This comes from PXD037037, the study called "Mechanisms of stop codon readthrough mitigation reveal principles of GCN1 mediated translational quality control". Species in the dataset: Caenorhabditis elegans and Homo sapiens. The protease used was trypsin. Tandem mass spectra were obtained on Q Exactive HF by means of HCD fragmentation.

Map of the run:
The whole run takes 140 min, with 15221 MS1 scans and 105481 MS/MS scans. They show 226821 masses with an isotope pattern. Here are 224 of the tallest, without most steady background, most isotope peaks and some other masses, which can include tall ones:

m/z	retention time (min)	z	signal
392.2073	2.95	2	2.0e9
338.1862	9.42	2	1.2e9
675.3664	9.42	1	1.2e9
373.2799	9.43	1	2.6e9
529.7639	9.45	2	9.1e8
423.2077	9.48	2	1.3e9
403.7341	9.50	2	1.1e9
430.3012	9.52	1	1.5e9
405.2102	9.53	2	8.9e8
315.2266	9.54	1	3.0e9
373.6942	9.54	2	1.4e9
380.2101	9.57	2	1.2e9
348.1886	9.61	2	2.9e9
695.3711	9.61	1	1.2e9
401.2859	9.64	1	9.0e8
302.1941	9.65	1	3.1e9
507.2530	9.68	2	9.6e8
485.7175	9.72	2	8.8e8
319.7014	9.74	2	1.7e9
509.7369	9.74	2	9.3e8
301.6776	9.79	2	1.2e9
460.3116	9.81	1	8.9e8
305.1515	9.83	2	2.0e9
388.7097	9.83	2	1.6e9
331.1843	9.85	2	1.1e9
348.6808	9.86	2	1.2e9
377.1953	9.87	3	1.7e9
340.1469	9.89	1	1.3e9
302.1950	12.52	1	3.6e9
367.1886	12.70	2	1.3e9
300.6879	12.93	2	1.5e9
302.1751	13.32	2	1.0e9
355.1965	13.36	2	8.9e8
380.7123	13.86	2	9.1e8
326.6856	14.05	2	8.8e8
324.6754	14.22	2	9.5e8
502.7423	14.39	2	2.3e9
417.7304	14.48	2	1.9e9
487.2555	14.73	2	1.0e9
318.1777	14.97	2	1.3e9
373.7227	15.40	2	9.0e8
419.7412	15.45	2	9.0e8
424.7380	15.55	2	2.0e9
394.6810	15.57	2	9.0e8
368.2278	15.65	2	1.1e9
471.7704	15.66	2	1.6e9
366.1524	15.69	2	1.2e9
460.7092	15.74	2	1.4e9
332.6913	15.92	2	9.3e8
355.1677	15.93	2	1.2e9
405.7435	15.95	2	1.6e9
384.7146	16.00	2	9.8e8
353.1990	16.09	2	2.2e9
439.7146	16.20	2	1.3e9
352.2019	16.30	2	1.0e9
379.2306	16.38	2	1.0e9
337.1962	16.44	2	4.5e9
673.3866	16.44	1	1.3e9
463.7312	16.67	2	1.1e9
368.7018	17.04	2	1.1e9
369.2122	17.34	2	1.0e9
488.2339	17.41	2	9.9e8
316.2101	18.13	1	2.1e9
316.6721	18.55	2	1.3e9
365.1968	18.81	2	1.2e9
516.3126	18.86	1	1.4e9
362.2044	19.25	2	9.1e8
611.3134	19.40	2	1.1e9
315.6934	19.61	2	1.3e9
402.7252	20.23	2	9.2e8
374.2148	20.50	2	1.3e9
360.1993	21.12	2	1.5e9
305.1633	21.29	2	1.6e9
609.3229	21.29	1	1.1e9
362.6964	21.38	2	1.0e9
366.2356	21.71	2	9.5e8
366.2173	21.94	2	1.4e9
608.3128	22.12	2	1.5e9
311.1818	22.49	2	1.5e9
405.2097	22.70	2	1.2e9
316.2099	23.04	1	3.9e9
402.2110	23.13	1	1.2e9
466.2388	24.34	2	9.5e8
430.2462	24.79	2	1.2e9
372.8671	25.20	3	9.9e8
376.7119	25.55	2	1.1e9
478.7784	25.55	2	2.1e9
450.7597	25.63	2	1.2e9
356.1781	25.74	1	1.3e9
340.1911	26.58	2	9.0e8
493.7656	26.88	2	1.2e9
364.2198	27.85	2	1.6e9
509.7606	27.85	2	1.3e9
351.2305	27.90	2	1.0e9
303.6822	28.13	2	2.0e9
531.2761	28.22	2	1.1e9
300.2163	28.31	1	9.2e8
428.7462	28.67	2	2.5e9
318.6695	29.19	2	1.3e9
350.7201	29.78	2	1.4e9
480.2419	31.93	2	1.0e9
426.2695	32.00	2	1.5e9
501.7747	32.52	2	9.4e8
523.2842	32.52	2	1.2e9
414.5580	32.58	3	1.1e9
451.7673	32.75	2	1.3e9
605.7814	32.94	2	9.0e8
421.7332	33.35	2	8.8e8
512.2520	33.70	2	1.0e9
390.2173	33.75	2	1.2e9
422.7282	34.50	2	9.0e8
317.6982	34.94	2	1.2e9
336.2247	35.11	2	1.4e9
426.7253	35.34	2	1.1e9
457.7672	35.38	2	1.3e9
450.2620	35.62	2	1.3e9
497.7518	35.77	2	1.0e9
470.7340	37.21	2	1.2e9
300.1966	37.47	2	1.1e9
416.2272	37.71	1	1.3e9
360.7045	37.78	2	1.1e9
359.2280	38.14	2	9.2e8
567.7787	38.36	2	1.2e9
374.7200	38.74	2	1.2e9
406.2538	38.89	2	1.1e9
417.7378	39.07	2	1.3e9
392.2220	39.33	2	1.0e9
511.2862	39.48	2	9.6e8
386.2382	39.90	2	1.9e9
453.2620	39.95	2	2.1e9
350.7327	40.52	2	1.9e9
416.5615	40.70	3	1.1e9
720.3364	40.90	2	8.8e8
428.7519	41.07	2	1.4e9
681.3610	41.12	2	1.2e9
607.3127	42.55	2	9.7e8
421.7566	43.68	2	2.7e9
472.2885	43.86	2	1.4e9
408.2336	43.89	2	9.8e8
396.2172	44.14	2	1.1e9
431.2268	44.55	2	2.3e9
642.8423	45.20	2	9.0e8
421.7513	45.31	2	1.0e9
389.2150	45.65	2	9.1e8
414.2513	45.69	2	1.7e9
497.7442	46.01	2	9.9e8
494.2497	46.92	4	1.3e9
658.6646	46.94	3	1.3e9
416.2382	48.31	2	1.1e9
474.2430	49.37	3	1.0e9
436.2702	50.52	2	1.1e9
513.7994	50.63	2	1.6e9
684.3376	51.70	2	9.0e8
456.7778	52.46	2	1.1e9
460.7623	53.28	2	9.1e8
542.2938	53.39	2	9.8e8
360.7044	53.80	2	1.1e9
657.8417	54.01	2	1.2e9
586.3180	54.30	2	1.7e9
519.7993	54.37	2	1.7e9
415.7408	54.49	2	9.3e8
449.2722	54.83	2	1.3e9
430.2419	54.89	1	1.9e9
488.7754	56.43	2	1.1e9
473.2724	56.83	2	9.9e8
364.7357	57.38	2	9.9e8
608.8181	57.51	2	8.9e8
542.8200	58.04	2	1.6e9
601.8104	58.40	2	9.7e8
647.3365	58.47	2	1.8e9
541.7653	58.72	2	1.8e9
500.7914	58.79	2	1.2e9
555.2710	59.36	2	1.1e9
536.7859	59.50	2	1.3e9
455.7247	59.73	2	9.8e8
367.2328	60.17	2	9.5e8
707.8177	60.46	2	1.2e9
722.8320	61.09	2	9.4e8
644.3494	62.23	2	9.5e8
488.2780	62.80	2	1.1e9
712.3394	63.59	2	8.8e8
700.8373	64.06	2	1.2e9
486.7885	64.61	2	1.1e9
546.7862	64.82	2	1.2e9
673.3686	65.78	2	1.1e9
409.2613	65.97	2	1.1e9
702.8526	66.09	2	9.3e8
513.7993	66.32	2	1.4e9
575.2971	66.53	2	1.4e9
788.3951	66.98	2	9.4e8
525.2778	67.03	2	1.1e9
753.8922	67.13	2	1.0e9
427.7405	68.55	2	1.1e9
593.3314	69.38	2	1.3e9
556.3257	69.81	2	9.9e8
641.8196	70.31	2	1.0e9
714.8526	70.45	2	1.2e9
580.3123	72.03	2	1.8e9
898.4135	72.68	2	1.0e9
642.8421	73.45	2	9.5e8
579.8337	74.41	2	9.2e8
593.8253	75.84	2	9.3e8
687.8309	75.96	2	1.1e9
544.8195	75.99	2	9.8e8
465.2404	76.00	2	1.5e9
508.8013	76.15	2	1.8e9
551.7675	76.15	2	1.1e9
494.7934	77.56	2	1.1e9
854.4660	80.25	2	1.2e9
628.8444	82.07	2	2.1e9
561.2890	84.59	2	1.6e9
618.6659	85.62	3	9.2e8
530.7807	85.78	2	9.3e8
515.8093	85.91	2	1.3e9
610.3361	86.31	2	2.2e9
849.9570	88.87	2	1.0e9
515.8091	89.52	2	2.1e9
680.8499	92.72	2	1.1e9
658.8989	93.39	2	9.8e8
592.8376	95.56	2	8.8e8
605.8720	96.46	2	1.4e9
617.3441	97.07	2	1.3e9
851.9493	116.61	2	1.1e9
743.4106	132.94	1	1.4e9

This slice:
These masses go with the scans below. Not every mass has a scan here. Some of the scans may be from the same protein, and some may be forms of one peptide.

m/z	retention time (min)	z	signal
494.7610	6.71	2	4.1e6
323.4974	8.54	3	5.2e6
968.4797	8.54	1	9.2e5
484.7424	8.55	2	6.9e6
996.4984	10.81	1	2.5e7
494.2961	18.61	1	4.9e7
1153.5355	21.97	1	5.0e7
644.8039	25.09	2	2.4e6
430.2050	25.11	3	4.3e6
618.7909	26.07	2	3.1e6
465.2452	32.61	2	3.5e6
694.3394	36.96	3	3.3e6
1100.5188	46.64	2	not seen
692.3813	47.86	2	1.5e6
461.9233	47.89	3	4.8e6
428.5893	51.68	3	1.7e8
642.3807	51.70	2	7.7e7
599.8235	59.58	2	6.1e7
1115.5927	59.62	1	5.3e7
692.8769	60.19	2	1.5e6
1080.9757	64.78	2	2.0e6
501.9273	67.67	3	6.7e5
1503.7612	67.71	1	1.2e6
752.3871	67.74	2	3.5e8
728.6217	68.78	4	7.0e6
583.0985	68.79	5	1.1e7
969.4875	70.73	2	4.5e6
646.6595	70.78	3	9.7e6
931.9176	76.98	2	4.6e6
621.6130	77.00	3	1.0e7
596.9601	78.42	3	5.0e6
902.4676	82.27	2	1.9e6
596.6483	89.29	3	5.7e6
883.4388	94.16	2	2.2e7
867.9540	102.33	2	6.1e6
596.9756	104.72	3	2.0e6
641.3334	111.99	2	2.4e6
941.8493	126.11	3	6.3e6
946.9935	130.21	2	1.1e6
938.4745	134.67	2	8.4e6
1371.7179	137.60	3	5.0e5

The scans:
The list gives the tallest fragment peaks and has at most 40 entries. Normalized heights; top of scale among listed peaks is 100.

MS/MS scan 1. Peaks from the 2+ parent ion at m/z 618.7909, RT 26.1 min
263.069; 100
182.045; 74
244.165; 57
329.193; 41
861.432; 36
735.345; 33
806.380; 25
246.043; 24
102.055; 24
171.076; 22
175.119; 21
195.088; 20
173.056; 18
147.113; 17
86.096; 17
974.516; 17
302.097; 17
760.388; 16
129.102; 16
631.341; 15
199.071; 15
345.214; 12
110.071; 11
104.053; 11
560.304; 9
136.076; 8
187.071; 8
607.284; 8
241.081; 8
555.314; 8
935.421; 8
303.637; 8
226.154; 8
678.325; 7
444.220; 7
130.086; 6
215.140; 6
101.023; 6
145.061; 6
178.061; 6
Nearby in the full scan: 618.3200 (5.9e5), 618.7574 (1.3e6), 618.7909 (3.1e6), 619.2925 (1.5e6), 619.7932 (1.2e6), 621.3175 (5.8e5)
Fragment ions: 147.113 is y1 +K; 244.165 is y2 +P; 345.214 is y3 +T; 560.304 is y5 +SQ; 631.341 is y6 +A; 760.388 is y7 +E; 861.432 is y8 +T; 974.516 is y9 +I; 263.069 is b2 +DM(ox); 129.102 is y1-18; 130.086 is y1-17; 226.154 is y2-18; 199.071 is b2-64; 215.140 is internal IT; 86.096 is immonium L/I; 102.055 is immonium E; 104.053 is immonium M
Best match: DM(ox)ITEASQTPK (near certain, 99%)
From: Large ribosomal subunit protein mL62 (MRPL58, Q14197, Homo sapiens)
Likely also present: DGEEAGAYDGPR, charge 2, m/z 618.76; its peaks: 173.056 is b2; 175.119 is y1; 302.097 is b3; 329.193 is y3; 444.220 is y4; 607.284 is y5; 678.325 is y6; 735.345 is y7; 806.380 is y8; 935.421 is y9

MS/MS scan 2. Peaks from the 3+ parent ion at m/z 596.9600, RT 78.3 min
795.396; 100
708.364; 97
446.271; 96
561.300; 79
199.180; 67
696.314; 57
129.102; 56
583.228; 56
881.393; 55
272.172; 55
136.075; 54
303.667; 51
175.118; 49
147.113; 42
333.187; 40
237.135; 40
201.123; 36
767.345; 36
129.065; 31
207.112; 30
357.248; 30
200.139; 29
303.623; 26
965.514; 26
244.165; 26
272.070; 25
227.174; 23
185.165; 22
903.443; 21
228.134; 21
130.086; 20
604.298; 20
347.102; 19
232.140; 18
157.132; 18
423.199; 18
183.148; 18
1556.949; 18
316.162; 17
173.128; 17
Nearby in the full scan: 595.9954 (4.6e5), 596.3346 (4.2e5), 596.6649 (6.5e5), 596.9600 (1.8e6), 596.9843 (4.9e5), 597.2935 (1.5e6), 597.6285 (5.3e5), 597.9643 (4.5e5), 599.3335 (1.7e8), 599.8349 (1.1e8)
Fragment ions: 175.118 is y1 +R; 232.140 is y2 +G; 333.187 is y3 +T; 446.271 is y4 +I; 561.300 is y5 +D; 708.364 is y6 +F; 795.396 is y7 +S; 237.135 is b2 +VH; 423.199 is b4 +GE; 583.228 is b5 +C(cam); 696.314 is b6 +I; 767.345 is b7 +A; 881.393 is b8 +N; 316.162 is y3-17; 173.128 is internal LS-28; 200.139 is internal NL-28; 201.123 is internal LS; 228.134 is internal NL; 347.102 is internal GEC(cam)
Best match: VHGEC(cam)IANLSFDITGR (near certain, 99%)
From: Transducin beta-like protein 2 (TBL2, Q9Y4P3, Homo sapiens)

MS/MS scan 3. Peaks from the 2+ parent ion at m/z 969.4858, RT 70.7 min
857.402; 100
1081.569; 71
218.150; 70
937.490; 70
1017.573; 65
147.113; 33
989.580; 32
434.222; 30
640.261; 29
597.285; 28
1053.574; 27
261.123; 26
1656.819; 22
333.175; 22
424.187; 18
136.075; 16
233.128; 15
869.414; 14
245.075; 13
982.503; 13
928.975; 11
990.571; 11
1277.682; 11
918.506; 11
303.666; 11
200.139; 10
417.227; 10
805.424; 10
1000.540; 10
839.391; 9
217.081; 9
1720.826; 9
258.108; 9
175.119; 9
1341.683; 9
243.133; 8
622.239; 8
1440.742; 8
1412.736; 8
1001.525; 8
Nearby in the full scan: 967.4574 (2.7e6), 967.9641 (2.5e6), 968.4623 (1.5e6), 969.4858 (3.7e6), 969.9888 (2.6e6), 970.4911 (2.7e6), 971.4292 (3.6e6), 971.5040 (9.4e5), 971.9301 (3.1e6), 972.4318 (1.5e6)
Fragment ions: 147.113 is y1 +K; 218.150 is y2 +A; 333.175 is y3 +D; 434.222 is y4 +T; 597.285 is y5 +Y; 857.402 is y7 +PY; 417.227 is b3 +RM(ox)L; 869.414 is b7; 982.503 is b8 +L; 1081.569 is b9 +V; 1341.683 is b11 +PY; 1720.826 is b14 +YTD; 200.139 is y2-18; 839.391 is y7-18; 805.424 is b7-64; 918.506 is b8-64; 1017.573 is b9-64; 1277.682 is b11-64; 1440.742 is b12-64; 1656.819 is b14-64; 1053.574 is a9; 937.490 is prec-64^2+; 217.081 is internal TD; 233.128 is internal PY-28; 243.133 is internal EL; 261.123 is internal PY; 424.187 is internal PYY; 640.261 is internal PYYTD; 136.075 is immonium Y
Best match: RM(ox)LPPEELVPYYTDAK (near certain, 99%)
From: Large ribosomal subunit protein uL15m (MRPL15, Q9P015, Homo sapiens)

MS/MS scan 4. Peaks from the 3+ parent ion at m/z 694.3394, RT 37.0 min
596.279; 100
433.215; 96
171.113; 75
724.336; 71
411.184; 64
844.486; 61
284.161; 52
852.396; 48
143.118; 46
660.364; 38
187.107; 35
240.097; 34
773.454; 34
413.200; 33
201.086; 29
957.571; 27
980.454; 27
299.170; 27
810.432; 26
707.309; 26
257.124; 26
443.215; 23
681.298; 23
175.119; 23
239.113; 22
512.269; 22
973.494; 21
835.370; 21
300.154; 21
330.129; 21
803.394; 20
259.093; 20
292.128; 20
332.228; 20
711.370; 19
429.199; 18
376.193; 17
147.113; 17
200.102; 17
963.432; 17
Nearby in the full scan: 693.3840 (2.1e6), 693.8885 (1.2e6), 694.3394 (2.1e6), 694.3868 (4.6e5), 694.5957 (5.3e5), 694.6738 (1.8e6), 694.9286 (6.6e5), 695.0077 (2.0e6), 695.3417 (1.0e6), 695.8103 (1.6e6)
Fragment ions: 175.119 is y1 +R; 376.193 is y4 +SGG; 433.215 is y5 +G; 596.279 is y6 +Y; 724.336 is y7 +Q; 852.396 is y8 +Q; 980.454 is y9 +Q; 171.113 is b2 +VA; 299.170 is b3 +Q; 711.370 is b6 +PK(cm)E; 810.432 is b7 +V; 973.494 is b8 +Y; 707.309 is y7-17; 835.370 is y8-17; 963.432 is y9-17; 143.118 is a2; 200.102 is internal AQ; 257.124 is internal QQ; 284.161 is internal PK(cm); 292.128 is internal YQ; 413.200 is internal PK(cm)E; 512.269 is internal PK(cm)EV; 803.394 is internal PK(cm)EVYQ
Best match: VAQPK(cm)EVYQQQQYGSGGR (likely, 70%) / anything else (long shot, 30%)
From: Heterogeneous nuclear ribonucleoprotein A/B (HNRNPAB, Q99729, Homo sapiens), if the peptide is right

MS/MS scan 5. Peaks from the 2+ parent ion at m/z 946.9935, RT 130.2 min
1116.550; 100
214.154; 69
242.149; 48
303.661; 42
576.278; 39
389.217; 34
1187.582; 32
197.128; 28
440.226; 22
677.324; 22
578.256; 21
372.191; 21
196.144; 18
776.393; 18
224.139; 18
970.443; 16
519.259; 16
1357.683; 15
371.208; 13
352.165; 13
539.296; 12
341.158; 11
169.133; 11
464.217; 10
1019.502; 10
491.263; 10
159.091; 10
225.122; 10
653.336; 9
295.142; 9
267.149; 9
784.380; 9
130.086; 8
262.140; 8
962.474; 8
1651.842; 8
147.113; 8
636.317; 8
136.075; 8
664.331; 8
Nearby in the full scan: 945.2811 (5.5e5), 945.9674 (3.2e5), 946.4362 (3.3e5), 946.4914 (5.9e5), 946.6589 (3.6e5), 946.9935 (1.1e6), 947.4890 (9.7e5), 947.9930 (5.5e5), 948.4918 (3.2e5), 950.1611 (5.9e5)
Fragment ions: 147.113 is y1 +K; 262.140 is y2 +D; 464.217 is y4 +MA; 578.256 is y5 +N; 677.324 is y6 +V; 776.393 is y7 +V; 962.474 is y8 +W; 1019.502 is y9 +G; 1116.550 is y10 +P; 1187.582 is y11 +A; 1357.683 is y13 +GL; 1651.842 is y15 +FF; 242.149 is b2 +QI; 389.217 is b3 +F; 130.086 is y1-17; 224.139 is b2-18; 225.122 is b2-17; 371.208 is b3-18; 372.191 is b3-17; 519.259 is b4-17; 576.278 is b5-17; 214.154 is a2; 267.149 is internal FF-28; 295.142 is internal FF; 341.158 is internal PGW; 352.165 is internal FFG; 440.226 is internal PGWV; 539.296 is internal PGWVV; 653.336 is internal PGWVVN; 159.091 is immonium W
Best match: QIFFGLAPGWVVNMADK (very likely, 90%)
From: Large ribosomal subunit protein uL15m (MRPL15, Q9P015, Homo sapiens)

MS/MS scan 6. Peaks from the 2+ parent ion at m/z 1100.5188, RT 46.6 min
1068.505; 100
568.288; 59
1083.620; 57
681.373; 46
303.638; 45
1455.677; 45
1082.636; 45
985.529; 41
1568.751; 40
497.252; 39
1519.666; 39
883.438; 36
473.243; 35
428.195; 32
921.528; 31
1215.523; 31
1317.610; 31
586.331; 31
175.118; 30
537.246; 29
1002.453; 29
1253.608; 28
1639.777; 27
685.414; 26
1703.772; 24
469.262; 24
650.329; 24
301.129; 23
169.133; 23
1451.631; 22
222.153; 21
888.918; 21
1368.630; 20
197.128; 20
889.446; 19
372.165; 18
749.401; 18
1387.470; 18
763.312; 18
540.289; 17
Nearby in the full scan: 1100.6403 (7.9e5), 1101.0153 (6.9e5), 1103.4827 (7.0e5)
Fragment ions: 175.118 is y1 +R; 537.246 is y4 +M(ox)NT; 650.329 is y5 +I; 749.401 is y6 +V; 985.529 is y8 +HV; 1317.610 is y11 +C(cam)GD; 1519.666 is y13 +SD; 1703.772 is y15 +AL; 1002.453 is y17^2+ +YH; 197.128 is b2 +PV; 497.252 is b4 +YH; 568.288 is b5 +A; 681.373 is b6 +L; 883.438 is b8 +SD; 1215.523 is b11 +C(cam)GD; 1451.631 is b13 +HV; 586.331 is y5-64; 921.528 is y8-64; 1253.608 is y11-64; 1368.630 is y12-64; 1568.751 is y14-64; 169.133 is a2; 301.129 is internal YH; 372.165 is internal YHA
Best match: PVYHALSDC(cam)GDHVVIM(ox)NTR (near certain, 99%)
From: Large ribosomal subunit protein uL13m (MRPL13, Q9BYD1, Homo sapiens)

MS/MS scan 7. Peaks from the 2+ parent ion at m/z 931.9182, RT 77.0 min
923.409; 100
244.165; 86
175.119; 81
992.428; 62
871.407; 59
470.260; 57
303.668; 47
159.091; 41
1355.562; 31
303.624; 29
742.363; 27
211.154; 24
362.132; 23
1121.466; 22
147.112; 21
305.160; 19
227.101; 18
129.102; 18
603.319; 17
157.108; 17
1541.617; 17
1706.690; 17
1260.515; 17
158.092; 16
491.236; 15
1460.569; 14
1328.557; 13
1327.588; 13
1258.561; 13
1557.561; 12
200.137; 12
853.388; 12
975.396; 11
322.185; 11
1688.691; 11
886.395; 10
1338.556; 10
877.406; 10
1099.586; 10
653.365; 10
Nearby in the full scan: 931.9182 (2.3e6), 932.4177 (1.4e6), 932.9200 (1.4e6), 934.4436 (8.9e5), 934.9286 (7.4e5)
Fragment ions: 175.119 is y1 +R; 322.185 is y2 +F; 742.363 is y5 +SFW; 871.407 is y6 +E; 1260.515 is y9 +C(cam)ND; 1460.569 is y11 +AE; 603.319 is b5; 877.406 is b7 +C(cam)N; 992.428 is b8 +D; 1121.466 is b9 +E; 1355.562 is b11 +SF; 1541.617 is b12 +W; 1688.691 is b13 +F; 157.108 is y1-18; 158.092 is y1-17; 305.160 is y2-17; 491.236 is y3-17; 853.388 is y6-18; 975.396 is b8-17; 1338.556 is b11-17; 923.409 is prec-17^2+; 159.091 is immonium W
Best match: RVFAEC(cam)NDESFWFR (near certain, 99%)
From: OCIA domain-containing protein 1 (OCIAD1, Q9NX40, Homo sapiens)

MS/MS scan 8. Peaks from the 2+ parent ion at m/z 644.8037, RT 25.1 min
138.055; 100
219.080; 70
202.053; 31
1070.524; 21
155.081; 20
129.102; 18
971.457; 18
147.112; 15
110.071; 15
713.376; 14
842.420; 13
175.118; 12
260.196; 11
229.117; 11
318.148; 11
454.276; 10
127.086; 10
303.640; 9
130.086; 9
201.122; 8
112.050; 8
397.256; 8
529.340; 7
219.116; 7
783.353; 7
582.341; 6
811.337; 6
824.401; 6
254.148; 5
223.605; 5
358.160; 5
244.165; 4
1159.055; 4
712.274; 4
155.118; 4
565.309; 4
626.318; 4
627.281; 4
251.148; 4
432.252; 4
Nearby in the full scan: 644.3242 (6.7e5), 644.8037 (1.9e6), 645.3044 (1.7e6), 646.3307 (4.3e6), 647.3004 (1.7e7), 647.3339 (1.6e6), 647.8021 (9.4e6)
Fragment ions: 147.112 is y1 +K; 260.196 is y2 +L; 397.256 is y3 +H; 454.276 is y4 +G; 582.341 is y5 +Q; 713.376 is y6 +M; 842.420 is y7 +E; 971.457 is y8 +E; 1070.524 is y9 +V; 219.080 is b2 +AM(ox); 318.148 is b3 +V; 129.102 is y1-18; 130.086 is y1-17; 565.309 is y5-17; 824.401 is y7-18; 155.081 is b2-64; 254.148 is b3-64; 201.122 is internal VE-28; 229.117 is internal VE; 251.148 is internal HL; 358.160 is internal VEE; 110.071 is immonium H
Best match: AM(ox)VEEMQGHLK (near certain, 99%)
From: Transducin beta-like protein 2 (TBL2, Q9Y4P3, Homo sapiens)

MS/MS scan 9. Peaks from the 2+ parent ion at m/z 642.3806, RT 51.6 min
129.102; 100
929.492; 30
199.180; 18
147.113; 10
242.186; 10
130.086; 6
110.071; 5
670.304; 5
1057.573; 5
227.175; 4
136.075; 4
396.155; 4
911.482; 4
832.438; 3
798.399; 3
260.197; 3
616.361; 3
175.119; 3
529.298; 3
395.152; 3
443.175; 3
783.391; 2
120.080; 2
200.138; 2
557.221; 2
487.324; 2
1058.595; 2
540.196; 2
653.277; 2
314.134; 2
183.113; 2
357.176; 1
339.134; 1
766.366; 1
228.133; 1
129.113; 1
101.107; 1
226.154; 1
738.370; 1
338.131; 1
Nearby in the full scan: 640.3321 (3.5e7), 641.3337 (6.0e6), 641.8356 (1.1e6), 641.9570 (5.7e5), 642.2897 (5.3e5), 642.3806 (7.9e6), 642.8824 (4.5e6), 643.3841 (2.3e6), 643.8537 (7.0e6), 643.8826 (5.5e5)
Fragment ions: 147.113 is y1 +K; 260.197 is y2 +L; 487.324 is y4 +NL; 616.361 is y5 +E; 832.438 is y7 +TD; 929.492 is y8 +P; 529.298 is y9^2+ +K; 227.175 is b2 +IL; 911.482 is b8; 129.102 is y1-18; 130.086 is y1-17; 242.186 is y2-18; 199.180 is a2; 314.134 is internal PTD; 357.176 is internal ENL; 443.175 is internal PTDE; 557.221 is internal PTDEN; 670.304 is internal PTDENL; 101.107 is immonium K
Best match: ILKPTDENLLK (near certain, 99%)
From: Large ribosomal subunit protein uL15m (MRPL15, Q9P015, Homo sapiens)

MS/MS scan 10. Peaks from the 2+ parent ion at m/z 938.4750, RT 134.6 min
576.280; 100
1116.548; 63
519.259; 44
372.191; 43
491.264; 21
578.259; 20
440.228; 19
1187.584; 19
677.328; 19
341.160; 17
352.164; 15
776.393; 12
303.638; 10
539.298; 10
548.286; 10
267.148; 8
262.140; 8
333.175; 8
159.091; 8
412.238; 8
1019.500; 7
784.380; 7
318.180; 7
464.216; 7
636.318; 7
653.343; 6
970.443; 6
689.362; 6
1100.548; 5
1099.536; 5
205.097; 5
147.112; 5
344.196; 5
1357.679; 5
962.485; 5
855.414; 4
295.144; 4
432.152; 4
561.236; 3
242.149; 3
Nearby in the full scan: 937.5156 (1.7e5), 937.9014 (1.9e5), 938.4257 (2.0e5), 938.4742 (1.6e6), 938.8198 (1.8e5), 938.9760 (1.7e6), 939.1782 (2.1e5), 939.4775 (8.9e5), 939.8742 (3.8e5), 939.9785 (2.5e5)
Compared with scan 5, the neutral mass is about 17.04 Da lighter. Recurring here: scan 5's y4, y5, y6, y7, y9, y10, y11 and y13.
Fragment ions: 147.112 is y1 +K; 262.140 is y2 +D; 333.175 is y3 +A; 464.216 is y4 +M; 578.259 is y5 +N; 677.328 is y6 +V; 776.393 is y7 +V; 1019.500 is y9 +GW; 1116.548 is y10 +P; 1187.584 is y11 +A; 1357.679 is y13 +GL; 372.191 is b3 +(pyro)-QIF; 519.259 is b4 +F; 576.280 is b5 +G; 689.362 is b6 +L; 1100.548 is b10; 561.236 is y5-17; 344.196 is a3; 491.264 is a4; 548.286 is a5; 205.097 is internal FG; 242.149 is internal GLA; 267.148 is internal FF-28; 295.144 is internal FF; 318.180 is internal FGL; 341.160 is internal PGW; 352.164 is internal FFG; 432.152 is internal NMAD; 440.228 is internal PGWV; 539.298 is internal PGWVV; 653.343 is internal PGWVVN; 159.091 is immonium W
Best match: (pyro)-QIFFGLAPGWVVNMADK (near certain, 99%)
From: Large ribosomal subunit protein uL15m (MRPL15, Q9P015, Homo sapiens)

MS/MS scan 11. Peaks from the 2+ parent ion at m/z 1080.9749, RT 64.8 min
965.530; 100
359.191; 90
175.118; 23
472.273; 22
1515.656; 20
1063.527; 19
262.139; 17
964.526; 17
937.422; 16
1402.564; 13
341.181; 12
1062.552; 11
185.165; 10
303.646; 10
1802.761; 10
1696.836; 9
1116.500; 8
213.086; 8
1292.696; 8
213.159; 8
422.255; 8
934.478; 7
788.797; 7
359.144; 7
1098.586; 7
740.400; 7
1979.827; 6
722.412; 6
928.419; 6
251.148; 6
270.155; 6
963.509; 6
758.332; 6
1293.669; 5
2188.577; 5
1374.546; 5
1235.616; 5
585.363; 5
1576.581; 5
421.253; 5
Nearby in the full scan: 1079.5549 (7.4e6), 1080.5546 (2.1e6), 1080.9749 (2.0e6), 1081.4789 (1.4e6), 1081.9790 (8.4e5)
Fragment ions: 262.139 is y2 +DK; 359.191 is y3 +P; 472.273 is y4 +L; 585.363 is y5 +L; 722.412 is y6 +H; 1293.669 is y11; 937.422 is y15^2+; 1576.581 is b13; 788.797 is b13^2+; 1802.761 is b15 +LL; 341.181 is y3-18; 928.419 is y15-18^2+
Best match: TADPC(cam)C(cam)YGHTQ(deam)FHLLPDK (toss-up, 50%) / anything else (toss-up, 50%)
From: Large ribosomal subunit protein mL65 (MRPS30, Q9NP92, Homo sapiens), if the peptide is right

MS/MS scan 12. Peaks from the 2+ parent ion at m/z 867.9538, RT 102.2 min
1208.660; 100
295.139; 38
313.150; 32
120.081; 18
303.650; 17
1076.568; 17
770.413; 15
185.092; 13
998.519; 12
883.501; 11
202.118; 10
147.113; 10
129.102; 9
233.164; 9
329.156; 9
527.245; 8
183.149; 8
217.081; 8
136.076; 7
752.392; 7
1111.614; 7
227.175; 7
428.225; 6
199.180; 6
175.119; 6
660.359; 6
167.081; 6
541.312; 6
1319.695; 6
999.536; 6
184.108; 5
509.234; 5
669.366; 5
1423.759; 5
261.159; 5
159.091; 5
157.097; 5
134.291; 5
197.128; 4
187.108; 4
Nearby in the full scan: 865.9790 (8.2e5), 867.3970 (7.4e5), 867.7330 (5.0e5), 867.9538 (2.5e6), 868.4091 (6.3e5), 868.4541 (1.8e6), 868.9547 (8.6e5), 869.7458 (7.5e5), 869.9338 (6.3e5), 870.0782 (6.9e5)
Fragment ions: 175.119 is y1 +R; 329.156 is y3 +N(-nh3)G; 428.225 is y4 +V; 541.312 is y5 +L; 669.366 is y6 +Q; 770.413 is y7 +T; 883.501 is y8 +L; 998.519 is y9 +D; 1111.614 is y10 +I; 1208.660 is y11 +P; 1423.759 is y13 +SQ; 527.245 is b5; 752.392 is y7-18; 1319.695 is y12-17; 660.359 is y12-17^2+; 509.234 is b5-18; 187.108 is a2; 157.097 is internal PS-28; 167.081 is internal PS-18; 185.092 is internal PS; 295.139 is internal PSQ-18; 313.150 is internal PSQ
Best match: VDPSQPIDLTQLVN(-nh3)GR (likely, 70%) / anything else (long shot, 30%)
From: Large ribosomal subunit protein uL15m (MRPL15, Q9P015, Homo sapiens), if the peptide is right

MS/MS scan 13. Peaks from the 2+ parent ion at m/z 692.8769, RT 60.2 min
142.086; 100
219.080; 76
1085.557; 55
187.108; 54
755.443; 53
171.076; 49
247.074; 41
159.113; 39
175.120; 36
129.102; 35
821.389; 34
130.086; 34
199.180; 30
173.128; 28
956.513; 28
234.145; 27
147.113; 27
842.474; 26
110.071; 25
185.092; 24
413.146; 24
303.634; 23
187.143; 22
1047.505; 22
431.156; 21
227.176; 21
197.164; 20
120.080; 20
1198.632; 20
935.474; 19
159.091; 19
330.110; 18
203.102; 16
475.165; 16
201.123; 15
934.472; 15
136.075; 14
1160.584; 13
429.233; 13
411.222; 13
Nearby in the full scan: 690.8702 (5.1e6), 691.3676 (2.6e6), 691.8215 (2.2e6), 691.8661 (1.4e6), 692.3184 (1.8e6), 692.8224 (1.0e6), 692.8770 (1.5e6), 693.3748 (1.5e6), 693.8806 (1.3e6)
Fragment ions: 175.120 is y1 +R; 755.443 is y7; 842.474 is y8 +S; 956.513 is y9 +N; 1085.557 is y10 +E; 1198.632 is y11 +L; 429.233 is b3 +K(cm)LE; 411.222 is b3-18; 159.113 is a1
Best match: K(cm)LENSPLGEALR (likely, 75%) / anything else (long shot, 25%)
From: OCIA domain-containing protein 1 (OCIAD1, Q9NX40, Homo sapiens), if the peptide is right

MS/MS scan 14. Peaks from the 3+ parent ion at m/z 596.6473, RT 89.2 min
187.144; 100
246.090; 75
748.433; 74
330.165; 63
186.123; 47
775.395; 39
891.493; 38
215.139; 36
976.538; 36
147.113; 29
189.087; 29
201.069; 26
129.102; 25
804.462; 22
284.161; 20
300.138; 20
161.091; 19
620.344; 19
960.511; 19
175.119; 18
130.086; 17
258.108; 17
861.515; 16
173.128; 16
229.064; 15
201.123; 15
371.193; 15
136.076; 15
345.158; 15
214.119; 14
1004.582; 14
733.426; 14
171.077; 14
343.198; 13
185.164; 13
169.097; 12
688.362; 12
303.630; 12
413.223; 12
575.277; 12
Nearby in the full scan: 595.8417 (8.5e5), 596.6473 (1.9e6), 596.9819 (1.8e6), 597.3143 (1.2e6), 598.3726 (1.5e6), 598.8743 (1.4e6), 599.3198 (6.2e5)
Fragment ions: 147.113 is y1 +K; 575.277 is y5; 688.362 is y6 +I; 775.395 is y7 +S; 960.511 is y8 +K(cam); 246.090 is b2 +MN; 345.158 is b3 +V; 129.102 is y1-18; 130.086 is y1-17; 330.165 is y3-17; 229.064 is b2-17; 258.108 is internal ADA; 371.193 is internal LADA
Best match: MNVLADALK(cam)SINNAEK (toss-up, 40%) / anything else (toss-up, 60%)
From: Small ribosomal subunit protein uS8 (RPS15A, P62244, Homo sapiens), if the peptide is right

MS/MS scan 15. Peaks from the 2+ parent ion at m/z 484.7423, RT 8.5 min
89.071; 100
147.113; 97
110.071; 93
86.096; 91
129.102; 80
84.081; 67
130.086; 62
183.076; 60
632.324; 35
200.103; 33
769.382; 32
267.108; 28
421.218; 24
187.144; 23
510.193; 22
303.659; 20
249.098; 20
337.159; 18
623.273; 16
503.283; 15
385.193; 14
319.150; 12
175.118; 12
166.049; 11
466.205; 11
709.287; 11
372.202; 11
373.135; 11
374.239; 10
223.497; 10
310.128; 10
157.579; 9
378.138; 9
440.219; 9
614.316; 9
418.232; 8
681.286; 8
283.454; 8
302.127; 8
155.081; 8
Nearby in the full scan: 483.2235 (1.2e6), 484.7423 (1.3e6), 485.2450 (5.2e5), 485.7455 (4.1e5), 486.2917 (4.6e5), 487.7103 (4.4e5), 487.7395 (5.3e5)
Fragment ions: 147.113 is y1 +K; 374.239 is y3 +NI; 503.283 is y4 +E; 632.324 is y5 +E; 769.382 is y6 +H; 385.193 is y6^2+; 200.103 is b2 +AQ; 337.159 is b3 +H; 466.205 is b4 +E; 709.287 is b6 +EN; 129.102 is y1-18; 130.086 is y1-17; 614.316 is y5-18; 440.219 is y7-18^2+; 183.076 is b2-17; 319.150 is b3-18; 249.098 is internal HE-18; 267.108 is internal HE; 373.135 is internal EEN; 510.193 is internal HEEN; 84.081 is immonium K-17; 86.096 is immonium L/I; 110.071 is immonium H
Best match: AQHEENIK (near certain, 99%)
From: Protein GOLM2 (GOLM2, Q6P4E1, Homo sapiens)

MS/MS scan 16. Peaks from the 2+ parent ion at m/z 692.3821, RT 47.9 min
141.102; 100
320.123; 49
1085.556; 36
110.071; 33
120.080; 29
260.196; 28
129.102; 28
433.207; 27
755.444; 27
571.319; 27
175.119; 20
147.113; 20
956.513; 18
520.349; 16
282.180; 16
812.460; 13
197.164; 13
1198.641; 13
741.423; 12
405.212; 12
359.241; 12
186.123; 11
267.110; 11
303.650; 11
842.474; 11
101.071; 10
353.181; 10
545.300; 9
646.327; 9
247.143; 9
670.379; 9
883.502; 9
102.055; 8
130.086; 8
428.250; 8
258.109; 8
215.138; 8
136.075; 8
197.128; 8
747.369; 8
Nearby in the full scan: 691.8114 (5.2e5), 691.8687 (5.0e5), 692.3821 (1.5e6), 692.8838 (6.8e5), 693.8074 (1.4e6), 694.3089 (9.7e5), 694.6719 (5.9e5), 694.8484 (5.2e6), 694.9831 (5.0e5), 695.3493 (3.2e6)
Fragment ions: 175.119 is y1 +R; 359.241 is y3 +AL; 545.300 is y5 +GE; 755.444 is y7 +PL; 842.474 is y8 +S; 956.513 is y9 +N; 1085.556 is y10 +E; 1198.641 is y11 +L; 428.250 is b3 +K(cam)LE; 282.180 is b2-17; 258.109 is internal GEA; 102.055 is immonium E
Best match: K(cam)LENSPLGEALR (likely, 75%) / (cam)-KLENSPLGEALR (long shot, 10%)
Positional isomers that this scan does not fully resolve.
From: OCIA domain-containing protein 1 (OCIAD1, Q9NX40, Homo sapiens)

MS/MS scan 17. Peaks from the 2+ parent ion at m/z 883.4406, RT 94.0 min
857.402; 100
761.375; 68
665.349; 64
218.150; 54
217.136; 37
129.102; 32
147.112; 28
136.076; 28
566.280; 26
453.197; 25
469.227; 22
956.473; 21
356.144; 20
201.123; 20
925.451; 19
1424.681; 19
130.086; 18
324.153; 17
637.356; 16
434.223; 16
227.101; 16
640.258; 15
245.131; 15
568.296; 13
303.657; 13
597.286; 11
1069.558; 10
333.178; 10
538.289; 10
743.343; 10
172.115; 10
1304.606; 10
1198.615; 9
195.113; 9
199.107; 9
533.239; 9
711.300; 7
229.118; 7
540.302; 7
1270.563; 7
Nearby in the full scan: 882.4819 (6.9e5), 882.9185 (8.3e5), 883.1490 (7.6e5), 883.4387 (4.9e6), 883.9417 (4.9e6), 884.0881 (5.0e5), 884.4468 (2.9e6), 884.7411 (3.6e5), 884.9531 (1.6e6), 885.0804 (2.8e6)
Compared with scan 3, this peptide measures about 172.09 Da lighter. The peaks in common include that scan's y1, y2, y3, y4, y5 and y7. Shifted by that mass: scan 3's b3 to 245.131 (b2 here).
Fragment ions: 147.112 is y1 +K; 218.150 is y2 +A; 333.178 is y3 +D; 434.223 is y4 +T; 597.286 is y5 +Y; 857.402 is y7 +PY; 956.473 is y8 +V; 1069.558 is y9 +L; 1424.681 is y12 +PEE; 761.375 is y13^2+ +P; 245.131 is b2 +ML; 129.102 is y1-18; 130.086 is y1-17; 201.123 is y2-17; 217.136 is a2; 195.113 is internal PP; 199.107 is internal PE-28; 227.101 is internal PE; 324.153 is internal PPE; 356.144 is internal PEE; 453.197 is internal PPEE; 469.227 is internal PEEL; 566.280 is internal PPEEL; 568.296 is internal PEELV; 640.258 is internal PYYTD; 665.349 is internal PPEELV; 711.300 is internal PYYTDA; 136.076 is immonium Y
Best match: MLPPEELVPYYTDAK (near certain, 99%)
From: Large ribosomal subunit protein uL15m (MRPL15, Q9P015, Homo sapiens)

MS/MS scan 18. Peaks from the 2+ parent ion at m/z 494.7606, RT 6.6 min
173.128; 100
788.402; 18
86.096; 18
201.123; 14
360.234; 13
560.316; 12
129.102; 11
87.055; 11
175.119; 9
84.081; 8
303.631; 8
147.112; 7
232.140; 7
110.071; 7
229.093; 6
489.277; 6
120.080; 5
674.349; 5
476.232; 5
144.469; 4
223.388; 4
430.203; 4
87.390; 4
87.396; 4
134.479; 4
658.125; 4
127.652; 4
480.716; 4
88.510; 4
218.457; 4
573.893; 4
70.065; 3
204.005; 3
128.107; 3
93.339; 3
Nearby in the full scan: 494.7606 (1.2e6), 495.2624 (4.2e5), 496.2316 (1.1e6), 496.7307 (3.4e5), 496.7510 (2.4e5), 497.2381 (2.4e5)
Fragment ions: 175.119 is y1 +R; 360.234 is y2 +K(cam); 489.277 is y3 +E; 560.316 is y4 +A; 788.402 is y6 +NN; 201.123 is b2 +SI; 173.128 is a2; 229.093 is internal NN; 86.096 is immonium L/I; 87.055 is immonium N
Best match: SINNAEK(cam)R (likely, 75%) / anything else (long shot, 25%)
From: Small ribosomal subunit protein uS8 (RPS15A, P62244, Homo sapiens), if the peptide is right

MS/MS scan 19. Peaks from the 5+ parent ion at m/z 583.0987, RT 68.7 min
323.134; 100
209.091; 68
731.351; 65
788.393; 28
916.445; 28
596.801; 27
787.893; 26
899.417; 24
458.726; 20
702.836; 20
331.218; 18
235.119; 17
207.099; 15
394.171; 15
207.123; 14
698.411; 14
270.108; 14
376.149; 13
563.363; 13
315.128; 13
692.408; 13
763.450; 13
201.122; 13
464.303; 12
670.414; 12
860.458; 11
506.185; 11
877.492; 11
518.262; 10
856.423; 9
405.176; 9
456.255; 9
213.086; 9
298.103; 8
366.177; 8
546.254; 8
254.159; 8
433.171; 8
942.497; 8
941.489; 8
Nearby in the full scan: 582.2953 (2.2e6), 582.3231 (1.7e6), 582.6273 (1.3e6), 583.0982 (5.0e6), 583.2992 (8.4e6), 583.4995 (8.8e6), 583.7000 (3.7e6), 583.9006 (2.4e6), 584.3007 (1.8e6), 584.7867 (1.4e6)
Fragment ions: 331.218 is y2 +RR; 916.445 is y7; 458.726 is y7^2+; 596.801 is y9^2+ +YI; 702.836 is y11^2+ +PD; 731.351 is y12^2+ +G; 787.893 is y13^2+ +I; 856.423 is y14^2+ +H; 899.417 is y7-17; 209.091 is b2-18; 323.134 is b3-18; 394.171 is b4-18; 207.123 is internal PH-28; 213.086 is internal PD; 235.119 is internal PH; 254.159 is internal PR; 270.108 is internal GPD; 315.128 is internal NAE; 376.149 is internal PDY; 433.171 is internal GPDY; 698.411 is internal PRPIPH; 788.393 is y13^2+ 13C
Best match: EPNAEVPRPIPHIGPDYIPTEEERR (very likely, 90%)
From: OCIA domain-containing protein 1 (OCIAD1, Q9NX40, Homo sapiens)

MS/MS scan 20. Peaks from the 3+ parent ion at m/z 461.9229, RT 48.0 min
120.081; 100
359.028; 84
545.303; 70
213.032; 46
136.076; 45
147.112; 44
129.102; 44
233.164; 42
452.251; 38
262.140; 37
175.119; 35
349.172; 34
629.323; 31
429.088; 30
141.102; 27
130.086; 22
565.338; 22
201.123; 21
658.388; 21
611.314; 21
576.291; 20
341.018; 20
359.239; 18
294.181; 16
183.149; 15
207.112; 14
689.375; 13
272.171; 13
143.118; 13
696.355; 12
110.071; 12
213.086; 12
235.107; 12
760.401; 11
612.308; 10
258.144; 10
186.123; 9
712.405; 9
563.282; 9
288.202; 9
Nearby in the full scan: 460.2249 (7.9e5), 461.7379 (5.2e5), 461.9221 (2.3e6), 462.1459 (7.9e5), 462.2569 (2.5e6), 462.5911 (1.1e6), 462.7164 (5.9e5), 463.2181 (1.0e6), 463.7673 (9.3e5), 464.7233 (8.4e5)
Fragment ions: 175.119 is y1 +R; 288.202 is y2 +L; 359.239 is y3 +A; 545.303 is y5 +GE; 658.388 is y6 +L; 629.323 is b5; 141.102 is b2-18^2+; 611.314 is b5-18
Best match: K(cam)LENSPLGEALR (likely, 75%) / KLE(cam)NSPLGEALR (long shot, 5%) / anything else (long shot, 20%)
Positional isomers that this scan does not fully resolve.
From: OCIA domain-containing protein 1 (OCIAD1, Q9NX40, Homo sapiens)

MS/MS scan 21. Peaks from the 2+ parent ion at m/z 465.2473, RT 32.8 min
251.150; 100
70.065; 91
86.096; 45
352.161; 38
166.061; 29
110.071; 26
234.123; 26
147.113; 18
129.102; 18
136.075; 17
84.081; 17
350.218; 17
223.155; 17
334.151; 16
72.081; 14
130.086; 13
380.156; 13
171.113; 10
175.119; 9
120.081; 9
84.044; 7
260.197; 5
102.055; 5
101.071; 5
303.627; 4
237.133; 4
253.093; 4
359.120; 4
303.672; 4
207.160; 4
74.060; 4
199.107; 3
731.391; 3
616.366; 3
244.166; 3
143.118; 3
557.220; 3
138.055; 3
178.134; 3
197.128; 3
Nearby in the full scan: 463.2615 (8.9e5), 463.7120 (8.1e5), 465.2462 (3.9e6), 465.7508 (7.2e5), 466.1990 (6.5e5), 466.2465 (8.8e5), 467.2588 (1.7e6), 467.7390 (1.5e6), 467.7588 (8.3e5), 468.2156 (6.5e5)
Against scan 9, this peptide measures about 354.27 Da lighter. Recurring here: scan 9's y1, y2 and y5. Moved by the same mass: scan 9's b8 to 557.220 (b5 here).
Fragment ions: 147.113 is y1 +K; 260.197 is y2 +L; 244.166 is y4^2+ +NL; 616.366 is y5 +E; 731.391 is y6 +D; 199.107 is b2 +PT; 557.220 is b5 +DEN; 129.102 is y1-18; 130.086 is y1-17; 171.113 is a2; 359.120 is internal DEN; 70.065 is immonium P; 74.060 is immonium T; 84.044 is immonium E-18; 84.081 is immonium K-17; 86.096 is immonium L/I; 102.055 is immonium E
Best match: PTDENLLK (very likely, 90%)
From: Large ribosomal subunit protein uL15m (MRPL15, Q9P015, Homo sapiens)

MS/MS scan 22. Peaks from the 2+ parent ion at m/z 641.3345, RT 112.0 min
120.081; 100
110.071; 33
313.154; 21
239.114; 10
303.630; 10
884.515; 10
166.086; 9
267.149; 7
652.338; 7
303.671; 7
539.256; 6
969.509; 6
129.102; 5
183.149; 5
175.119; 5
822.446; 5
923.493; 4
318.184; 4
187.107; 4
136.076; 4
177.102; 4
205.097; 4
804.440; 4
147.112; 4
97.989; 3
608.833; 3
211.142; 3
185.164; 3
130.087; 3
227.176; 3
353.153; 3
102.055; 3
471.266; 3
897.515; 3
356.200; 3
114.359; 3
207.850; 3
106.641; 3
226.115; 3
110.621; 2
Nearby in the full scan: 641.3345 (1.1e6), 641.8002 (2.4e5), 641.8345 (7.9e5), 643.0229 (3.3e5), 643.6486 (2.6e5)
Fragment ions: 166.086 is y1 +F; 313.154 is y2 +F; 239.114 is b2 +HT; 353.153 is b4 +GG; 539.256 is b5 +K(cm); 652.338 is b6 +I; 822.446 is b8 +LG; 969.509 is b9 +F; 804.440 is b8-18; 177.102 is internal GF-28; 205.097 is internal GF; 227.176 is internal IL; 110.071 is immonium H; 120.081 is immonium F
Best match: HTGGK(cm)ILGFFF (likely, 75%) / anything else (long shot, 25%)
From: Small ribosomal subunit protein uS8 (RPS15A, P62244, Homo sapiens), if the peptide is right

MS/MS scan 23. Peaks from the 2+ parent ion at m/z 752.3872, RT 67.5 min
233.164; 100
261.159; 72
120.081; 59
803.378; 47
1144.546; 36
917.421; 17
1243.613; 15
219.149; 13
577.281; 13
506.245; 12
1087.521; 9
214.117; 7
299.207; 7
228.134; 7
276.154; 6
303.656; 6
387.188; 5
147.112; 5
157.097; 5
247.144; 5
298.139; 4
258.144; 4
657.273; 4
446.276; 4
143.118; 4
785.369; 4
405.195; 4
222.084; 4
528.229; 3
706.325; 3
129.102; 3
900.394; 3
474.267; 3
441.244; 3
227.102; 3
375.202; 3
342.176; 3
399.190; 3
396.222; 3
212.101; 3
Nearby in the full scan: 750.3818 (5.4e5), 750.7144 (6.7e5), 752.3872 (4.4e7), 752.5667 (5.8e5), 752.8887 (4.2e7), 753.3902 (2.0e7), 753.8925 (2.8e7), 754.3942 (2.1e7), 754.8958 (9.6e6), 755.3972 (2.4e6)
Fragment ions: 147.112 is y1 +K; 276.154 is y2 +E; 405.195 is y3 +E; 506.245 is y4 +T; 577.281 is y5 +A; 706.325 is y6 +E; 803.378 is y7 +P; 917.421 is y8 +N; 1087.521 is y10 +GL; 1144.546 is y11 +G; 1243.613 is y12 +V; 261.159 is b2 +IF; 474.267 is b5 +VGG; 129.102 is y1-18; 258.144 is y2-18; 387.188 is y3-18; 785.369 is y7-18; 900.394 is y8-17; 233.164 is a2; 446.276 is a5; 157.097 is internal VG; 212.101 is internal NP; 214.117 is internal VGG; 219.149 is internal FV-28; 227.102 is internal PE; 228.134 is internal LN; 247.144 is internal FV; 298.139 is internal PEA; 342.176 is internal GGLN; 528.229 is internal PEATE; 657.273 is internal PEATEE; 120.081 is immonium F
Best match: IFVGGLNPEATEEK (near certain, 99%)
From: a variant or close relative of Heterogeneous nuclear ribonucleoprotein A/B (HNRNPAB, Q99729, Homo sapiens)

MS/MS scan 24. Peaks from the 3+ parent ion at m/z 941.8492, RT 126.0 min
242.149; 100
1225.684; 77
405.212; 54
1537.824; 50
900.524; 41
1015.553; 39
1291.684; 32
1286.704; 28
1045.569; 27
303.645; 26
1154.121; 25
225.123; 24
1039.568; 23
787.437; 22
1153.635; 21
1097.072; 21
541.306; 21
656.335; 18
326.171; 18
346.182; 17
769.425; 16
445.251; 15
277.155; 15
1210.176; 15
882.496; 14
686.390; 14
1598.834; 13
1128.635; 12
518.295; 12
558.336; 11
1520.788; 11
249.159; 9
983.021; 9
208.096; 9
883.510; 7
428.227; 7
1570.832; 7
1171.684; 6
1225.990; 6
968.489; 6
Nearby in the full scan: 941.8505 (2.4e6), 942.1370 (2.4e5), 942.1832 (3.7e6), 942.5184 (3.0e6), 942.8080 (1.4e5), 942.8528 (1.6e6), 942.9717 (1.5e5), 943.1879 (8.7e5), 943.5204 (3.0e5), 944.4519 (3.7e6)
Fragment ions: 346.182 is y3 +NGR; 445.251 is y4 +V; 558.336 is y5 +L; 686.390 is y6 +Q; 787.437 is y7 +T; 900.524 is y8 +L; 1015.553 is y9 +D; 1128.635 is y10 +I; 1225.684 is y11 +P; 1537.824 is y14 +PSQ; 769.425 is y14^2+; 983.021 is y18^2+; 1039.568 is y19^2+ +L; 1097.072 is y20^2+ +D; 1153.635 is y21^2+ +I; 1210.176 is y22^2+ +L; 1291.684 is y23^2+ +Y; 242.149 is b2 +LQ; 405.212 is b3 +Y; 518.295 is b4 +L; 1171.684 is b10; 1286.704 is b11 +D; 1598.834 is b14 +PSQ; 428.227 is y4-17; 541.306 is y5-17; 883.510 is y8-17; 1520.788 is y14-17; 225.123 is b2-17; 249.159 is internal YL-28; 277.155 is internal YL; 326.171 is internal PID
Best match: LQYLIDLGRVDPSQPIDLTQLVNGR (near certain, 99%)
From: Large ribosomal subunit protein uL15m (MRPL15, Q9P015, Homo sapiens)

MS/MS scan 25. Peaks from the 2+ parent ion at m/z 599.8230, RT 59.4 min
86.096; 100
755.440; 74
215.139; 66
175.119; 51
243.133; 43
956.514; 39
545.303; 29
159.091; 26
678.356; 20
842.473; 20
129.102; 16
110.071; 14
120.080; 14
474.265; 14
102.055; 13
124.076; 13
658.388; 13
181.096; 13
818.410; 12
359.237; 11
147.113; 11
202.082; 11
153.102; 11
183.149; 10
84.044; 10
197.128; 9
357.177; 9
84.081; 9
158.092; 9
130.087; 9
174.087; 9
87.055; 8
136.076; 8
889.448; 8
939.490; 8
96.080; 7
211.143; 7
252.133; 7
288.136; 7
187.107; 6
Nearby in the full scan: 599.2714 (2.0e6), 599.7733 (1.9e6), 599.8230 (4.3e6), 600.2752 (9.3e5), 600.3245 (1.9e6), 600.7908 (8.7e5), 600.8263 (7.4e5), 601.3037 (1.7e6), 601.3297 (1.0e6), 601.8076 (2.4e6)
Fragment ions: 175.119 is y1 +R; 359.237 is y3 +AL; 545.303 is y5 +GE; 658.388 is y6 +L; 755.440 is y7 +P; 842.473 is y8 +S; 956.514 is y9 +N; 243.133 is b2 +LE; 357.177 is b3 +N; 158.092 is y1-17; 939.490 is y9-17; 215.139 is a2; 174.087 is internal NS-28; 183.149 is internal PL-28; 202.082 is internal NS; 211.143 is internal PL; 84.044 is immonium E-18; 86.096 is immonium L/I; 87.055 is immonium N; 102.055 is immonium E
Best match: LENSPLGEALR (near certain, 99%)
From: OCIA domain-containing protein 1 (OCIAD1, Q9NX40, Homo sapiens)

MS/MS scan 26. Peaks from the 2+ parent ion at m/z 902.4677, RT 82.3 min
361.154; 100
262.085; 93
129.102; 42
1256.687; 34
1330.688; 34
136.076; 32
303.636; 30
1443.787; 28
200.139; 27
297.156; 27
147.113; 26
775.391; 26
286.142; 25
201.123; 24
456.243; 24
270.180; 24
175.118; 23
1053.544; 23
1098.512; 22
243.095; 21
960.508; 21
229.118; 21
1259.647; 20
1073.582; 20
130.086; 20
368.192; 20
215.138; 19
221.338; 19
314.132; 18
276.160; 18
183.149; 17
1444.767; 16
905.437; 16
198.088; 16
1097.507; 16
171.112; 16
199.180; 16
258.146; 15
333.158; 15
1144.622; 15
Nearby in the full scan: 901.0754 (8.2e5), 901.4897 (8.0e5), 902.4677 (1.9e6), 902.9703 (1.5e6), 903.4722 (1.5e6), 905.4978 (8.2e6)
Fragment ions: 147.113 is y1 +K; 276.160 is y2 +E; 775.391 is y7; 960.508 is y8 +K(cam); 1073.582 is y9 +L; 1144.622 is y10 +A; 1259.647 is y11 +D; 1330.688 is y12 +A; 1443.787 is y13 +L; 262.085 is b2 +M(ox)N; 361.154 is b3 +V; 129.102 is y1-18; 130.086 is y1-17; 258.146 is y2-18; 198.088 is b2-64; 297.156 is b3-64; 333.158 is a3; 201.123 is internal SI
Best match: M(ox)NVLADALK(cam)SINNAEK (very likely, 90%)
From: Small ribosomal subunit protein uS8 (RPS15A, P62244, Homo sapiens)

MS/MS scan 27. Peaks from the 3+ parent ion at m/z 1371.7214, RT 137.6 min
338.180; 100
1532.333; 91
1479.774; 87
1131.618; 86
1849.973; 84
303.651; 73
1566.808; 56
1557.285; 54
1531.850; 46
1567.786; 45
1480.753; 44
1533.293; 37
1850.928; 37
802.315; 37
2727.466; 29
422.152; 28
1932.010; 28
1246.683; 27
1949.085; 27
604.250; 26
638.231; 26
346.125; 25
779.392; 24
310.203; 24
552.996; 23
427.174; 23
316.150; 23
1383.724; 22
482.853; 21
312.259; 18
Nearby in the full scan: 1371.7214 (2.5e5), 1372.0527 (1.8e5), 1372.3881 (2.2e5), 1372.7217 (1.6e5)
Fragment ions: 338.180 is y2 +YR; 779.392 is y7; 1131.618 is y11; 1479.774 is y14 +PHN; 1566.808 is y15 +S; 1849.973 is y18 +GLL; 1949.085 is y19 +V; 1531.850 is y29^2+; 422.152 is b3 +YEE; 638.231 is b5 +SE; 1932.010 is y19-17; 316.150 is internal SEV; 346.125 is internal EES
Best match: YEESEVISLPFLDQLVSTLVGLLSPHNPALAAAALDYR with an M+1 precursor (very likely, 85%) / anything else (long shot, 15%)
From: Large ribosomal subunit protein mL65 (MRPS30, Q9NP92, Homo sapiens)

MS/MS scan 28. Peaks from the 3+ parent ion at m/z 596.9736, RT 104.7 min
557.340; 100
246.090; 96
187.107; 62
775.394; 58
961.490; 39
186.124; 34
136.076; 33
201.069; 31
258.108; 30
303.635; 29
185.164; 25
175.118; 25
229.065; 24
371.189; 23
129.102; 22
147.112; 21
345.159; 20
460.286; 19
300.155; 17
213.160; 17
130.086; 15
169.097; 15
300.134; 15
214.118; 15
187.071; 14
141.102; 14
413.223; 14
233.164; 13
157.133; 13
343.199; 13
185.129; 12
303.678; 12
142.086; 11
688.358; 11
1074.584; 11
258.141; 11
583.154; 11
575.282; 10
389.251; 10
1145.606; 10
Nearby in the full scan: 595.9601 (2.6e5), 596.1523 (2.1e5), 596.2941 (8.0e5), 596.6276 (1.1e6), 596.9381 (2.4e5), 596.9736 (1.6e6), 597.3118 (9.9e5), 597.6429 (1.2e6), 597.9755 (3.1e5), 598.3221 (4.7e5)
Fragment ions: 147.112 is y1 +K; 575.282 is y5; 688.358 is y6 +I; 775.394 is y7 +S; 961.490 is y8 +K(cm); 1074.584 is y9 +L; 1145.606 is y10 +A; 246.090 is b2 +MN; 345.159 is b3 +V; 129.102 is y1-18; 130.086 is y1-17; 258.141 is y2-18; 229.065 is b2-17; 258.108 is internal ADA; 300.155 is internal LAD; 371.189 is internal LADA
Best match: MNVLADALK(cm)SINNAEK (likely, 75%) / anything else (long shot, 25%)
From: Small ribosomal subunit protein uS8 (RPS15A, P62244, Homo sapiens), if the peptide is right

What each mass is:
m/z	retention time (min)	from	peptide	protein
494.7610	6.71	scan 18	SINNAEK(cam)R (uncertain)	RPS15A, if the peptide is right
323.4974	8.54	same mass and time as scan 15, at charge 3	AQHEENIK	GOLM2
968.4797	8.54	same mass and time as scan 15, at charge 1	AQHEENIK	GOLM2
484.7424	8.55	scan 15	AQHEENIK	GOLM2
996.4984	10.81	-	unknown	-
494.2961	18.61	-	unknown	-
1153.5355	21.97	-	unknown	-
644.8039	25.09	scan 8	AM(ox)VEEMQGHLK	TBL2
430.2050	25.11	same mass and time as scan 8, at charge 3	AM(ox)VEEMQGHLK	TBL2
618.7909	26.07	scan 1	DM(ox)ITEASQTPK	MRPL58
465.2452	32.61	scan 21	PTDENLLK	MRPL15
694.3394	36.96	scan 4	VAQPK(cm)EVYQQQQYGSGGR (uncertain)	HNRNPAB, if the peptide is right
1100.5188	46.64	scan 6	PVYHALSDC(cam)GDHVVIM(ox)NTR	MRPL13
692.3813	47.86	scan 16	K(cam)LENSPLGEALR (site uncertain)	OCIAD1
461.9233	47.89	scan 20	K(cam)LENSPLGEALR (site uncertain)	OCIAD1
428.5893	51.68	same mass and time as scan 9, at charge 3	ILKPTDENLLK	MRPL15
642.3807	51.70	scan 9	ILKPTDENLLK	MRPL15
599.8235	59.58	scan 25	LENSPLGEALR	OCIAD1
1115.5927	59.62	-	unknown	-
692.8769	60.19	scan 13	K(cm)LENSPLGEALR (uncertain)	OCIAD1, if the peptide is right
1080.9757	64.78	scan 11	TADPC(cam)C(cam)YGHTQ(deam)FHLLPDK (uncertain)	MRPS30, if the peptide is right
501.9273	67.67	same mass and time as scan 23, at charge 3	IFVGGLNPEATEEK	a variant or close relative of HNRNPAB
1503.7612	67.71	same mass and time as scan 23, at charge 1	IFVGGLNPEATEEK	a variant or close relative of HNRNPAB
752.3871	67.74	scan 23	IFVGGLNPEATEEK	a variant or close relative of HNRNPAB
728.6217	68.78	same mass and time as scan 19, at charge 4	EPNAEVPRPIPHIGPDYIPTEEERR	OCIAD1
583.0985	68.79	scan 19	EPNAEVPRPIPHIGPDYIPTEEERR	OCIAD1
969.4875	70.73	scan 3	RM(ox)LPPEELVPYYTDAK	MRPL15
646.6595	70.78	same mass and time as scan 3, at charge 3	RM(ox)LPPEELVPYYTDAK	MRPL15
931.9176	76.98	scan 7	RVFAEC(cam)NDESFWFR	OCIAD1
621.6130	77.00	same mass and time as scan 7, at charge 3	RVFAEC(cam)NDESFWFR	OCIAD1
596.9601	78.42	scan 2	VHGEC(cam)IANLSFDITGR	TBL2
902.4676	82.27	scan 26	M(ox)NVLADALK(cam)SINNAEK	RPS15A
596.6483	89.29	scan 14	MNVLADALK(cam)SINNAEK (only a guess)	RPS15A, if the peptide is right
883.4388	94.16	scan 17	MLPPEELVPYYTDAK	MRPL15
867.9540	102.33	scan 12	VDPSQPIDLTQLVN(-nh3)GR (uncertain)	MRPL15, if the peptide is right
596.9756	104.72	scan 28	MNVLADALK(cm)SINNAEK (uncertain)	RPS15A, if the peptide is right
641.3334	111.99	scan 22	HTGGK(cm)ILGFFF (uncertain)	RPS15A, if the peptide is right
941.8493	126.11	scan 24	LQYLIDLGRVDPSQPIDLTQLVNGR	MRPL15
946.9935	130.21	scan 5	QIFFGLAPGWVVNMADK	MRPL15
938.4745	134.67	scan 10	(pyro)-QIFFGLAPGWVVNMADK	MRPL15
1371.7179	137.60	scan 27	YEESEVISLPFLDQLVSTLVGLLSPHNPALAAAALDYR with an M+1 precursor	MRPS30

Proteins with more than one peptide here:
- Scans 2 and 8: 2 peptides of Transducin beta-like protein 2 (TBL2, Q9Y4P3, Homo sapiens). These scans cover residues 371-386 and 407-417 of its 447 residues.
- Scans 3, 5, 9, 10, 17, 21 and 24: 6 peptides of Large ribosomal subunit protein uL15m (MRPL15, Q9P015, Homo sapiens). These scans cover residues 101-125, 203-218, 264-280 and 282-292 of its 296 residues. Scan 12 may belong here too.
- Scans 7, 16, 19, 20 and 25: 4 peptides of OCIA domain-containing protein 1 (OCIAD1, Q9NX40, Homo sapiens). These scans cover residues 9-46 and 104-115 of its 245 residues. Scan 13 may belong here too.